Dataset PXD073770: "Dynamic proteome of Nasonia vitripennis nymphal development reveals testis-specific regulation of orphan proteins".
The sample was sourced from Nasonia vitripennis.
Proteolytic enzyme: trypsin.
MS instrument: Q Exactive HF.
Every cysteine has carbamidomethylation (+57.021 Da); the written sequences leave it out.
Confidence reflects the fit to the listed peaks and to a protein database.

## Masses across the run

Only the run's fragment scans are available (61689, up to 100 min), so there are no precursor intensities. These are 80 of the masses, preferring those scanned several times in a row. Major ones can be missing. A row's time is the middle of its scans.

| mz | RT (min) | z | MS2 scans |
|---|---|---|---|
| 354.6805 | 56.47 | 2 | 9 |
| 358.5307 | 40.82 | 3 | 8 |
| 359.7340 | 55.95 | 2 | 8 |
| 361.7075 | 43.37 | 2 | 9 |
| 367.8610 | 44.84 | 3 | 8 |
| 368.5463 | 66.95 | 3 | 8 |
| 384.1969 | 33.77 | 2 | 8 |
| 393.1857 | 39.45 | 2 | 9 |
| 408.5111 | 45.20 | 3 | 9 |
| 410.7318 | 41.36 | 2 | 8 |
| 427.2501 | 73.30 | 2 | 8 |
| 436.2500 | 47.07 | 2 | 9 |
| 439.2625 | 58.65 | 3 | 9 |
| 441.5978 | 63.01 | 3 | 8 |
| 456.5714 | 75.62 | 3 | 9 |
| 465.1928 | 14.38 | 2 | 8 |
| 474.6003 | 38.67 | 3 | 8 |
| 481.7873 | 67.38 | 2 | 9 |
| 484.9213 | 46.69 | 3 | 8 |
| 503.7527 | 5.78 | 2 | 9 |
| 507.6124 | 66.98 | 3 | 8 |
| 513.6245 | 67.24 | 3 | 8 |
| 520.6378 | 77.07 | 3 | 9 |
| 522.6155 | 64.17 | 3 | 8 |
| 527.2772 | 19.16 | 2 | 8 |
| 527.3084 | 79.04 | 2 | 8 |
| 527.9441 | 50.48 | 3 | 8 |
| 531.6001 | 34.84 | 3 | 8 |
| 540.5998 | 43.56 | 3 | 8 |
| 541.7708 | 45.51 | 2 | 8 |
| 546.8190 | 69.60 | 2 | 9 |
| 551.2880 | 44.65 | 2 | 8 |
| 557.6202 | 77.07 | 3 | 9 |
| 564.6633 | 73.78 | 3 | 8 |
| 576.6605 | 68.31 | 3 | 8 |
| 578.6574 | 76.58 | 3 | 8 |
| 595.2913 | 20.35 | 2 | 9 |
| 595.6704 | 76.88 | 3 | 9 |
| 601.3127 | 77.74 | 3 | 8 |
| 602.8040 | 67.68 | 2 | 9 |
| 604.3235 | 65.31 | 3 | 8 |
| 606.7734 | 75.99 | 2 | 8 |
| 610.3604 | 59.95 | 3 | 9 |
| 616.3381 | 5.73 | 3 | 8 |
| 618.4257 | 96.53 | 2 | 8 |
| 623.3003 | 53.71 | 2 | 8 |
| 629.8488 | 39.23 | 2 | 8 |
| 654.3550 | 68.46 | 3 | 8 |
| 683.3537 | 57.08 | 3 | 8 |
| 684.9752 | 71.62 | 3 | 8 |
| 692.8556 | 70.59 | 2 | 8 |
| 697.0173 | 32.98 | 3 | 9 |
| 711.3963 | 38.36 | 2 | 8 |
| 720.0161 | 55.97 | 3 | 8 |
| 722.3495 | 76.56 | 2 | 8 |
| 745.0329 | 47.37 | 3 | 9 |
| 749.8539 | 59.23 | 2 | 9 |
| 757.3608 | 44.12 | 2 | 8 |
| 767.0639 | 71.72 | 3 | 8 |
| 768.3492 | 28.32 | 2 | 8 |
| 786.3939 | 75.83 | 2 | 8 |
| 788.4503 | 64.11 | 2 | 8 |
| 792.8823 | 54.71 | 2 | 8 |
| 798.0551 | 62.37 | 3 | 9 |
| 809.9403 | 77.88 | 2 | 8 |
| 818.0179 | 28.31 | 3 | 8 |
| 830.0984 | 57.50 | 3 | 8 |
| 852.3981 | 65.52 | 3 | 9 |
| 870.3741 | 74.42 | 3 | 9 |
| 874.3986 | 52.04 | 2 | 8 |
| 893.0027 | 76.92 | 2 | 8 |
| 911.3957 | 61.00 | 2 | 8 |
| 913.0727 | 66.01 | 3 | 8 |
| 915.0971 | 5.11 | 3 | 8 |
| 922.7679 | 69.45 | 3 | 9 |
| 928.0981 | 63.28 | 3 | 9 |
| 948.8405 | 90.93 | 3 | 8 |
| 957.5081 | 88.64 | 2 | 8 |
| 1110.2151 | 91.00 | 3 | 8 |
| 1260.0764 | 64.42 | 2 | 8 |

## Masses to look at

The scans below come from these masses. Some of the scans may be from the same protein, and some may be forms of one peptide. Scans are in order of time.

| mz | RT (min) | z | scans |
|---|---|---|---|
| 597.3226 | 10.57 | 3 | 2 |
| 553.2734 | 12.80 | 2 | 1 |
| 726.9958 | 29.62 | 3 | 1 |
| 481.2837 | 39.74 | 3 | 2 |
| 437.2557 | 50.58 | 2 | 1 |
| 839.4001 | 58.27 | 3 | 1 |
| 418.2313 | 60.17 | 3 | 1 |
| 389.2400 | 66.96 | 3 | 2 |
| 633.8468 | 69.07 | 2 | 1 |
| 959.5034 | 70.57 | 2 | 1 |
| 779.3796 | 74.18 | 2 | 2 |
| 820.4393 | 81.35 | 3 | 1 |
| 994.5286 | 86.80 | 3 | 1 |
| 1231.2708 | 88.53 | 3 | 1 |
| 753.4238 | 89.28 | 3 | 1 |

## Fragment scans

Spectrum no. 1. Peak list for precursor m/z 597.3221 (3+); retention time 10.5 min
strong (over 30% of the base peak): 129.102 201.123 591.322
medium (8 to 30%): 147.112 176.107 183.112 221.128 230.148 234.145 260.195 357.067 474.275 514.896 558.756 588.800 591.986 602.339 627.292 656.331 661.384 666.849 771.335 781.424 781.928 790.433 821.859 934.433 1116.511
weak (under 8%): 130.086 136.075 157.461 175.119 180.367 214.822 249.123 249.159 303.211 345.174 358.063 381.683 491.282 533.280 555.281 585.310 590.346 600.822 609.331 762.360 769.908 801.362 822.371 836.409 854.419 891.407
Matches: no reliable match

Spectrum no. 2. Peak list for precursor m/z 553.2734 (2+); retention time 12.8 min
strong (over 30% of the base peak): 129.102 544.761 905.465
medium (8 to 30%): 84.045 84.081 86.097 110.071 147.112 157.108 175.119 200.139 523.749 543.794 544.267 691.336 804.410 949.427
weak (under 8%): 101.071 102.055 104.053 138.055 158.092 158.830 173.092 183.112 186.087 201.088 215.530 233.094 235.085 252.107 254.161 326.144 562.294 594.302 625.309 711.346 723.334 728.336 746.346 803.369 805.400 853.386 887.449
Matches:
1. RPEEFSGQR [99%]
Fragment matches: imm(E-18) = 84.045, imm(Q) = 101.071, imm(E) = 102.055, y1-18 = 157.108, y1-17 = 158.092, y1 = 175.119, b2 = 254.161, prec-18^2+ = 544.267, prec-17^2+ = 544.761, y5 = 594.302, y6 = 723.334, b6-18 = 728.336, b6 = 746.346, b7 = 803.369, y8 = 949.427

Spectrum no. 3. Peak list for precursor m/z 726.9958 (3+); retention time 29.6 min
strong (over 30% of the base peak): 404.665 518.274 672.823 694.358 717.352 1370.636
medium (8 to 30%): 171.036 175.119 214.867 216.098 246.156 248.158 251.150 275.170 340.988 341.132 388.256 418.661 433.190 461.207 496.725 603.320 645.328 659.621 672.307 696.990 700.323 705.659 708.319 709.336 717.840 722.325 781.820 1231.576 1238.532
Matches: no reliable match

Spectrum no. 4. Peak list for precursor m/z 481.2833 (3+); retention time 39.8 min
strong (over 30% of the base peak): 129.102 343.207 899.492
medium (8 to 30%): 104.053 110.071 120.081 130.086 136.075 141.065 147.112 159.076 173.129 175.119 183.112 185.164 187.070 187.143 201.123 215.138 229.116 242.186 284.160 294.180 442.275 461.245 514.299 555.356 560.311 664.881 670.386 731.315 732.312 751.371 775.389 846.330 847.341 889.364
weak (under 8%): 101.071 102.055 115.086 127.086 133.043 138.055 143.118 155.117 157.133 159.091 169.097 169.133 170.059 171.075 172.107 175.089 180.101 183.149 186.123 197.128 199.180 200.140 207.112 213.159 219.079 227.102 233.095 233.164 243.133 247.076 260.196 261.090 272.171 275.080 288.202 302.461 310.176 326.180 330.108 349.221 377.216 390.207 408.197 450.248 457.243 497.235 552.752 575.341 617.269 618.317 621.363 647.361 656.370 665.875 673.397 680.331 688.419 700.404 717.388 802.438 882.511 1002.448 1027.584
Matches:
1. ISTLKPELVANTR [99%]
Fragment matches: imm(E) = 102.055, a2 = 173.129, y1 = 175.119, b2-18 = 183.112, b2 = 201.123, b3-18 = 284.160, y3 = 390.207, y8^2+ = 450.248, y4 = 461.245, y9^2+ = 514.299, y5 = 560.311, y11^2+ = 621.363, y6-17 = 656.370, y12^2+ = 664.881, y6 = 673.397, y7 = 802.438, y8 = 899.492, y9 = 1027.584
Likely also present: WKGTDDADLVPAR/3 at m/z 481.91, with y3 = 343.207, y4 = 442.275, y5 = 555.356, y6 = 670.386, b8 = 889.364, b9 = 1002.448

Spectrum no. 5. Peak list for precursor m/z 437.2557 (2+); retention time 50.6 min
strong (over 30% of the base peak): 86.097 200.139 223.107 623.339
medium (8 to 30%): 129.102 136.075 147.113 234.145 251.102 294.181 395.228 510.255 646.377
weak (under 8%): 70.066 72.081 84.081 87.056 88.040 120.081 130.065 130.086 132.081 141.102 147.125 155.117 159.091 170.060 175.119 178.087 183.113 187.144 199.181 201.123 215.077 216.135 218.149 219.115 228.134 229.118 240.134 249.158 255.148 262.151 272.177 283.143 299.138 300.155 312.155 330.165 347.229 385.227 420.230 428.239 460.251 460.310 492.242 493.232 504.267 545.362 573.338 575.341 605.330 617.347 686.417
Matches:
1. NIADIISK [99%]
Fragment matches: imm(K-17) = 84.081, imm(L/I) = 86.097, a1 = 87.056, imm(D) = 88.040, y1-18 = 129.102, y1-17 = 130.086, y1 = 147.113, a2 = 200.139, y2-18 = 216.135, b2 = 228.134, y2 = 234.145, int(IAD) = 300.155, y3 = 347.229, y4 = 460.310, b5-17 = 510.255, y5 = 575.341, b6-17 = 623.339, y6 = 646.377

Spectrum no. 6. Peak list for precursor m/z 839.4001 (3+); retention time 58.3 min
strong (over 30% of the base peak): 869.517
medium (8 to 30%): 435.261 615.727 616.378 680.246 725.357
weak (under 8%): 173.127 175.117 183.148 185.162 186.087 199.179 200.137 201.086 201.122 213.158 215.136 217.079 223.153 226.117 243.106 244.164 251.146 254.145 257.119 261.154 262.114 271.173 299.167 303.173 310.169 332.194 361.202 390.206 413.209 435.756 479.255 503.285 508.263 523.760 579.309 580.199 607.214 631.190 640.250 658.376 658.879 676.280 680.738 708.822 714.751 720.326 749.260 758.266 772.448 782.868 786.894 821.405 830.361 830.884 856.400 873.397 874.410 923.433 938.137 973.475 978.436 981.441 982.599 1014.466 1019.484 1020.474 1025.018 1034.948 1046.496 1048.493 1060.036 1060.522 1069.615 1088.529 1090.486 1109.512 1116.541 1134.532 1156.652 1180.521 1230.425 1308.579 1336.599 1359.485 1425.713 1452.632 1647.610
Matches: unidentified

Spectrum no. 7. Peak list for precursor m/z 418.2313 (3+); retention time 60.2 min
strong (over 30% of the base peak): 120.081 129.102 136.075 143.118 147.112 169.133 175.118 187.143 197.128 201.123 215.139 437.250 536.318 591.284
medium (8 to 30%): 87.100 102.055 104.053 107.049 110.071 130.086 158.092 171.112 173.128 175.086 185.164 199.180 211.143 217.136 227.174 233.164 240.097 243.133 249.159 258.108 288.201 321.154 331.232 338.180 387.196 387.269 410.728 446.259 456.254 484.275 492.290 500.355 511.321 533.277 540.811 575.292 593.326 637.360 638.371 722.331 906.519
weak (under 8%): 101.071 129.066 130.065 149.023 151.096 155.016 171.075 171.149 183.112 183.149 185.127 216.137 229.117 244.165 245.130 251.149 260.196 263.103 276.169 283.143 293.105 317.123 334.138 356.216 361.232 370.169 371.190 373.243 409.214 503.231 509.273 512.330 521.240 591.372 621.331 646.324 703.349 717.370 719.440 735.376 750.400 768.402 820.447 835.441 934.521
Matches:
1. ILEQMTVVYR selected as M+1 [90%]
Fragment matches: imm(Q) = 101.071, imm(E) = 102.055, imm(M) = 104.053, imm(Y) = 136.075, y1-17 = 158.092, y1 = 175.118, a2 = 199.180, b2 = 227.174, y2-17 = 321.154, y2 = 338.180, b3 = 356.216, int(LEQ) = 371.190, y3 = 437.250, b4 = 484.275, y4 = 536.318, y5 = 637.360, y6-18 = 750.400, y6 = 768.402

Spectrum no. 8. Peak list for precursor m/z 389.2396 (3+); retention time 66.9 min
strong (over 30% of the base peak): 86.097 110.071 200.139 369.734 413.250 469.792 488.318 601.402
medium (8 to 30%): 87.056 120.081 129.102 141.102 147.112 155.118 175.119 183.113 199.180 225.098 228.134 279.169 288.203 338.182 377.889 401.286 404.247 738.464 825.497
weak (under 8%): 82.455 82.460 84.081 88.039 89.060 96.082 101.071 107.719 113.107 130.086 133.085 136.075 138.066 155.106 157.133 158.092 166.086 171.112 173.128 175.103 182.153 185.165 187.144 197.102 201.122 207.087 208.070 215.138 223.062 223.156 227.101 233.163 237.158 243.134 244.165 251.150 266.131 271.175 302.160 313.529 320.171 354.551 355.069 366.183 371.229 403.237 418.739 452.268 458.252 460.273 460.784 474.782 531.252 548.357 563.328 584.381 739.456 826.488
Matches:
1. NILSHLSLLR [99%]
Fragment matches: imm(L/I) = 86.097, a1 = 87.056, imm(H) = 110.071, y1-17 = 158.092, int(LS-28) = 173.128, y1 = 175.119, int(LS-18) = 183.113, int(SH-28) = 197.102, a2 = 200.139, int(LS) = 201.122, int(SH-18) = 207.087, int(HL-28) = 223.156, int(SH) = 225.098, b2 = 228.134, int(HL) = 251.150, y2-17 = 271.175, y2 = 288.203, y8^3+ = 313.529, int(LSH-18) = 320.171, int(LSH) = 338.182, y6^2+ = 369.734, y3 = 401.286, y7-18^2+ = 404.247, y7^2+ = 413.250, y8-18^2+ = 460.784, y8^2+ = 469.792, y4 = 488.318, y5-17 = 584.381, y5 = 601.402, y6 = 738.464, y7 = 825.497

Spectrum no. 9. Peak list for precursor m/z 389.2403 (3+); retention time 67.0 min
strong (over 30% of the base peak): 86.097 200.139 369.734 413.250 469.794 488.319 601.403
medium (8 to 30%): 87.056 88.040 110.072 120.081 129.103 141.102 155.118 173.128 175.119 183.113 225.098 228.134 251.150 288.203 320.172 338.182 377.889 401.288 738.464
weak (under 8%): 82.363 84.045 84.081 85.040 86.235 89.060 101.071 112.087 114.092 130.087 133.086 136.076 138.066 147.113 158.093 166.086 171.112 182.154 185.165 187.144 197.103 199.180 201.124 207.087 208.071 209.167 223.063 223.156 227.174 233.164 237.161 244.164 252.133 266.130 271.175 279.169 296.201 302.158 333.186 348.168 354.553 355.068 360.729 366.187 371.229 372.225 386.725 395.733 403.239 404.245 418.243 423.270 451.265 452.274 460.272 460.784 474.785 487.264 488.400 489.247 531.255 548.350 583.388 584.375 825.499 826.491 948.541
Same precursor as scan 8 and at about the same time. Shared peaks include that scan's y3, y4, y5, y6, y6^2+, y7, y7^2+ and y8^2+.
Matches:
1. NILSHLSLLR [99%]
Fragment matches: imm(L/I) = 86.097, a1 = 87.056, imm(H) = 110.072, imm(R-17) = 112.087, y1-17 = 158.093, int(LS-28) = 173.128, y1 = 175.119, int(LS-18) = 183.113, int(SH-28) = 197.103, int(IL-28) = 199.180, a2 = 200.139, int(LS) = 201.124, int(SH-18) = 207.087, int(HL-28) = 223.156, int(SH) = 225.098, int(IL) = 227.174, b2 = 228.134, int(HL) = 251.150, y2-17 = 271.175, y2 = 288.203, int(LSH-18) = 320.172, int(LSH) = 338.182, y6-18^2+ = 360.729, y6^2+ = 369.734, y3 = 401.288, y7-18^2+ = 404.245, y7^2+ = 413.250, int(ILSH) = 451.265, y8-18^2+ = 460.784, y8^2+ = 469.794, y4 = 488.319, y5-18 = 583.388, y5-17 = 584.375, y5 = 601.403, y6 = 738.464, y7 = 825.499

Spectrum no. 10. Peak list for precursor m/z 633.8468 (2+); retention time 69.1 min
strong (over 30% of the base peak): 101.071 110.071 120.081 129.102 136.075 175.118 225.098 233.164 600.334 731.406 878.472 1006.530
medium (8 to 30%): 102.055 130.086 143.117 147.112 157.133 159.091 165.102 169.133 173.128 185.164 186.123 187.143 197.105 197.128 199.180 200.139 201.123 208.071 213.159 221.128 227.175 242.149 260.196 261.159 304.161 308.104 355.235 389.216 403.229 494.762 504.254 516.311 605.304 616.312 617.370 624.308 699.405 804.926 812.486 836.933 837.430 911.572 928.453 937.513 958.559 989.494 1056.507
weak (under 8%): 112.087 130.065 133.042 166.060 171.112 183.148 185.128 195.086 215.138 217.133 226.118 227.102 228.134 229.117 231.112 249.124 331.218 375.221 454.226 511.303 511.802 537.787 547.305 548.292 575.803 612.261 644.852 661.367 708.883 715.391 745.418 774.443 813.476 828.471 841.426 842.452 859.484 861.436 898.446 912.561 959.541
Matches:
1. FIQFNTIVER [99%]
Fragment matches: imm(Q) = 101.071, imm(E) = 102.055, imm(R-17) = 112.087, imm(F) = 120.081, y1 = 175.118, a2 = 233.164, b2 = 261.159, y2 = 304.161, b3 = 389.216, y3 = 403.229, y8-18^2+ = 494.762, y4 = 516.311, y5-17 = 600.334, y6 = 731.406, y7-17 = 861.436, y7 = 878.472, y8-17 = 989.494, y8 = 1006.530
Likely also present: LLQVLVPQVEK/2 at m/z 633.39, with y1 = 147.112, b2 = 227.175, b3 = 355.235, y3 = 375.221, y6 = 699.405, y7 = 812.486

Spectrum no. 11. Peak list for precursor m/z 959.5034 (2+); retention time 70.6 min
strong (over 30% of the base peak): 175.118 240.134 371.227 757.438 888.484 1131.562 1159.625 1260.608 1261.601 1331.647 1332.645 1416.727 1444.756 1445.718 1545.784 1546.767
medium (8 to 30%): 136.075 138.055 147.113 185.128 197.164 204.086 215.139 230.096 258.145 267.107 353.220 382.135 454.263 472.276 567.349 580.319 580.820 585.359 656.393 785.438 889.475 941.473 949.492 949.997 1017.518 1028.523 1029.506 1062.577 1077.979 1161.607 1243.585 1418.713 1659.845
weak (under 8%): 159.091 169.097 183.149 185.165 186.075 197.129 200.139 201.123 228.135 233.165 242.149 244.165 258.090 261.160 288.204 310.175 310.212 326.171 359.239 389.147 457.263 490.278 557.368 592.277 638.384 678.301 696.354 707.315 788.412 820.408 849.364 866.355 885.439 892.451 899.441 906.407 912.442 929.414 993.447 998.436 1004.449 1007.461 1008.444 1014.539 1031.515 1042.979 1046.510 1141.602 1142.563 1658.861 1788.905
Matches: no confident match

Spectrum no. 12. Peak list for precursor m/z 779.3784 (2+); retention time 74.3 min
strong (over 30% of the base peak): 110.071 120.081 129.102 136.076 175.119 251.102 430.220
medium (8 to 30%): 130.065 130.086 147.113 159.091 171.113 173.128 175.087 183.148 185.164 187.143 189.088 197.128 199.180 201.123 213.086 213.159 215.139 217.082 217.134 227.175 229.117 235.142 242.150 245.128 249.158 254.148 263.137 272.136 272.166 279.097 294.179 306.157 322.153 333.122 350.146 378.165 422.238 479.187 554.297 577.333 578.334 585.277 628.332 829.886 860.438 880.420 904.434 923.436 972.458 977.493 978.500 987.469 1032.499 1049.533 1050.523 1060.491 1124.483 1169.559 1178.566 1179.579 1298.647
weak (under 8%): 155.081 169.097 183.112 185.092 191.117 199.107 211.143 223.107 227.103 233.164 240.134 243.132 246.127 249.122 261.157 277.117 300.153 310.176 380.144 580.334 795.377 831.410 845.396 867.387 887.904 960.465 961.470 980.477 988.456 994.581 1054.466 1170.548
Matches: no confident match

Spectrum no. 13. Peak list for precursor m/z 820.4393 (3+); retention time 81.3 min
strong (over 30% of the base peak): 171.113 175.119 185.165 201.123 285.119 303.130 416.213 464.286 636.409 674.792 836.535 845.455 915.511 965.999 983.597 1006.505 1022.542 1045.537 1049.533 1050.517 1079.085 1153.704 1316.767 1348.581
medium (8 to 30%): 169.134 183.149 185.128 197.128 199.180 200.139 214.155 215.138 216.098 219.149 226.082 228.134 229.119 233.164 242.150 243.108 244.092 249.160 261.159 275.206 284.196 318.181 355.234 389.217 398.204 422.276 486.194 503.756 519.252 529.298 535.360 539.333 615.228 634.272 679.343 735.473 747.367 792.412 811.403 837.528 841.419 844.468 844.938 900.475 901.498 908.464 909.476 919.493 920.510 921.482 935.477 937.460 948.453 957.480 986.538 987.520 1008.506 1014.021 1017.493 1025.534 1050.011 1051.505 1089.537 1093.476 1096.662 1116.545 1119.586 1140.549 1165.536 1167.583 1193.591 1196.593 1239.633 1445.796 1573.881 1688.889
Matches:
1. SSQLINQDQEYGLFTVTLFKK [90%]
Fragment matches: y2 = 275.206, b3-18 = 285.119, b3 = 303.130, int(GLF) = 318.181, int(QLI) = 355.234, b4-18 = 398.204, b4 = 416.213, y3 = 422.276, int(NQDQ) = 486.194, b5 = 529.298, y4 = 535.360, y5 = 636.409, y6 = 735.473, y7 = 836.535, y14^2+ = 844.938, y15-17^2+ = 900.475, y16-17^2+ = 957.480, y16^2+ = 965.999, y8 = 983.597, y17-17^2+ = 1014.021, y17^2+ = 1022.542, y18^2+ = 1079.085, y9 = 1096.662, y10 = 1153.704, y11 = 1316.767, y12 = 1445.796, y13 = 1573.881, y14 = 1688.889

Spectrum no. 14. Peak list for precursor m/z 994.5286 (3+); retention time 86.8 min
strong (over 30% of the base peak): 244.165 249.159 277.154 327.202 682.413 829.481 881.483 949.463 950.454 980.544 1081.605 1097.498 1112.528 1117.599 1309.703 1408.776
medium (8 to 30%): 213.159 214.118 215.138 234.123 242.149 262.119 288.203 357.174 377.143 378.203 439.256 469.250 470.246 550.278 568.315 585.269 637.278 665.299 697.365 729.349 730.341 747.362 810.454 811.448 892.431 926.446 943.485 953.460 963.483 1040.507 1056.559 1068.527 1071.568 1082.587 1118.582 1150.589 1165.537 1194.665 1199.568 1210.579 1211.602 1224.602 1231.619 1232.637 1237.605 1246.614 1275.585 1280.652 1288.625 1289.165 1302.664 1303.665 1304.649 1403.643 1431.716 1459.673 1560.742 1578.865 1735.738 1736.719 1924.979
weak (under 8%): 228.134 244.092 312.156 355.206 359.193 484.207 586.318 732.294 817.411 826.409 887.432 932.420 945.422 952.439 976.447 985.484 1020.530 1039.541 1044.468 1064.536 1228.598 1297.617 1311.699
Matches:
1. IYLQDNPVLCDAGLVDLTVALEVNHAK selected as M+1 [99%]
Fragment matches: int(AGL) = 242.149, int(DAG) = 244.092, a2 = 249.159, b2 = 277.154, y3 = 355.206, int(LQD) = 357.174, y4 = 469.250, y5 = 568.315, int(PVLCD) = 585.269, y6 = 697.365, b6-18 = 729.349, b6-17 = 730.341, b6 = 747.362, y7 = 810.454, b7-18 = 826.409, y8 = 881.483, b8-17 = 926.446, b8 = 943.485, y9 = 980.544, b9-17 = 1039.541, b9 = 1056.559, y10 = 1081.605, y21^2+ = 1117.599, y11 = 1194.665, b10-17 = 1199.568, y12 = 1309.703, y13 = 1408.776, b13 = 1459.673, y15 = 1578.865, y18 = 1924.979

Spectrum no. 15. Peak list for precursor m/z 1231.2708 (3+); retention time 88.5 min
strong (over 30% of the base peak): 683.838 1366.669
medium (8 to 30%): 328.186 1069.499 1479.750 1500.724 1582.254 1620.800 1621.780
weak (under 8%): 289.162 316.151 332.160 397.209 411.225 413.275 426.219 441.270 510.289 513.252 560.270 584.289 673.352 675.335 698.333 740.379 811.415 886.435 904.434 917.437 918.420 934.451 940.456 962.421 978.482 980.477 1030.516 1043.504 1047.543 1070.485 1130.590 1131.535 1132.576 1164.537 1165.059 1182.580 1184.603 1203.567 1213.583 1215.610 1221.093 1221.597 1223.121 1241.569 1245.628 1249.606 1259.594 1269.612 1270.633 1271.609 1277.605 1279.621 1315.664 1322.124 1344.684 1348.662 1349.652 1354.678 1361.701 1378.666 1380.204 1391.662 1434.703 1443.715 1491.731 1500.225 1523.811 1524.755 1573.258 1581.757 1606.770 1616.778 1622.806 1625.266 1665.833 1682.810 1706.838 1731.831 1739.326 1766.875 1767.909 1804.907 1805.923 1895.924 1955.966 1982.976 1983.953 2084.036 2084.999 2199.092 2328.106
Matches:
1. VLDLSYNELTTLEDTSETWLPSLEELNASHNR selected as M+2 [99%]
Fragment matches: y2 = 289.162, int(DLS) = 316.151, b3 = 328.186, y7-18^2+ = 397.209, a4 = 413.275, y3 = 426.219, b4 = 441.270, b5-18 = 510.289, y4 = 513.252, y5 = 584.289, b6-18 = 673.352, y12-17^2+ = 675.335, y12^2+ = 683.838, y6 = 698.333, y13^2+ = 740.379, y7 = 811.415, b8-17 = 917.437, b8 = 934.451, y8 = 940.456, b9-17 = 1030.516, b9 = 1047.543, y9 = 1069.499, b10-18 = 1130.590, b10-17 = 1131.535, y20^2+ = 1164.537, y10 = 1182.580, y21^2+ = 1221.093, y21^2+ isotope = 1221.597, b11 = 1249.606, y11 = 1269.612, y22^2+ = 1271.609, y23^2+ = 1322.124, b12-18 = 1344.684, y12-18 = 1348.662, y12-17 = 1349.652, y12 = 1366.669, y24^2+ = 1378.666, y25-17^2+ = 1434.703, y13 = 1479.750, b13 = 1491.731, y26^2+ = 1500.225, y26^2+ isotope = 1500.724, y27-17^2+ = 1573.258, y27^2+ = 1581.757, y27^2+ isotope = 1582.254, b14 = 1606.770, y28^2+ = 1625.266, y14 = 1665.833, y30^2+ = 1739.326, y15 = 1766.875, y16 = 1895.924, y17 = 1982.976, y18 = 2084.036, y20 = 2328.106

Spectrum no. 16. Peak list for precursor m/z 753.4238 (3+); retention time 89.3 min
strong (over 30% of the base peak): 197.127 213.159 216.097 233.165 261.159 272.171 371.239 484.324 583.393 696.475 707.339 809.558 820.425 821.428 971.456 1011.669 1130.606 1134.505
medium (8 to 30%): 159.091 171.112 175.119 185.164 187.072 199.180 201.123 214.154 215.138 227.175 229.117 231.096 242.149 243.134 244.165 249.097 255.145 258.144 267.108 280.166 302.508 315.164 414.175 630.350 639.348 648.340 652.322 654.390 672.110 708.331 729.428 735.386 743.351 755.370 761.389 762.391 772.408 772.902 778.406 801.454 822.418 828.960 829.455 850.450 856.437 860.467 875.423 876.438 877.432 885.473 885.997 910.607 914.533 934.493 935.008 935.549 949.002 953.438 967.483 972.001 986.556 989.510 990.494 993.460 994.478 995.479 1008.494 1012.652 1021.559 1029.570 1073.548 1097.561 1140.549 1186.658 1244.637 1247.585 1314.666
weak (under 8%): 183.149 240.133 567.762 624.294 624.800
Matches:
1. EHFILDSEYLTTLLVIVPR [90%]
Fragment matches: y1 = 175.119, b2-18 = 249.097, y2-17 = 255.145, b2 = 267.108, y2 = 272.171, y3 = 371.239, b3 = 414.175, y4 = 484.324, b9^2+ = 567.762, y5 = 583.393, b10^2+ = 624.294, b10^2+ isotope = 624.800, y6 = 696.475, b6 = 755.370, y7 = 809.558, y8 = 910.607, y16-17^2+ = 914.533, b8-18 = 953.438, b9 = 1134.505, b10 = 1247.585

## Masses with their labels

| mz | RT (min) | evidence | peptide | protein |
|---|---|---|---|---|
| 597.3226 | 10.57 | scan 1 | not assigned | - |
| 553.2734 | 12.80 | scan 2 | RPEEFSGQR | Flavin-containing monooxygenase (A0A7M6UVP6) |
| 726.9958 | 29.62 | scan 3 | not assigned | - |
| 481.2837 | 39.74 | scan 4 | ISTLKPELVANTR | Uncharacterized protein (A0A7M7GEY7) |
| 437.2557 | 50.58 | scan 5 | NIADIISK | V-type proton ATPase subunit C (A0A7M7QAH8) |
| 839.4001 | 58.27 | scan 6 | not assigned | - |
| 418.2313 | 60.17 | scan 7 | ILEQMTVVYR selected as M+1 | Bleomycin hydrolase (A0A7M7G134) |
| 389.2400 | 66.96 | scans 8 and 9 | NILSHLSLLR | Uncharacterized protein (A0A7M7GEY7) |
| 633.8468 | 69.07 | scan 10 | FIQFNTIVER | Flavin-containing monooxygenase (A0A7M6UVP6) |
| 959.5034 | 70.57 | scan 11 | not assigned | - |
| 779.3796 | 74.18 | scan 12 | not assigned | - |
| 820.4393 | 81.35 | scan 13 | SSQLINQDQEYGLFTVTLFKK | V-type proton ATPase subunit C (A0A7M7QAH8) |
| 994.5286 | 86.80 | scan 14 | IYLQDNPVLCDAGLVDLTVALEVNHAK selected as M+1 | Uncharacterized protein (A0A7M7GEY7) |
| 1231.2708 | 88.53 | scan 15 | VLDLSYNELTTLEDTSETWLPSLEELNASHNR selected as M+2 | Uncharacterized protein (A0A7M7GEY7) |
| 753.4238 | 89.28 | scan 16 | EHFILDSEYLTTLLVIVPR | V-type proton ATPase subunit C (A0A7M7QAH8) |

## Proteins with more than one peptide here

- Scans 2 and 10: 2 peptides of Flavin-containing monooxygenase (A0A7M6UVP6). These scans cover residues 118-127 and 194-202 of its 445 residues.
- Scans 4, 8, 9, 14 and 15: 4 peptides of Uncharacterized protein (A0A7M7GEY7). These scans cover residues 156-165, 486-517, 542-554 and 566-592 of its 642 residues.
- Scans 5, 13 and 16: 3 peptides of V-type proton ATPase subunit C (A0A7M7QAH8). These scans cover residues 387-394, 440-458 and 479-499 of its 655 residues.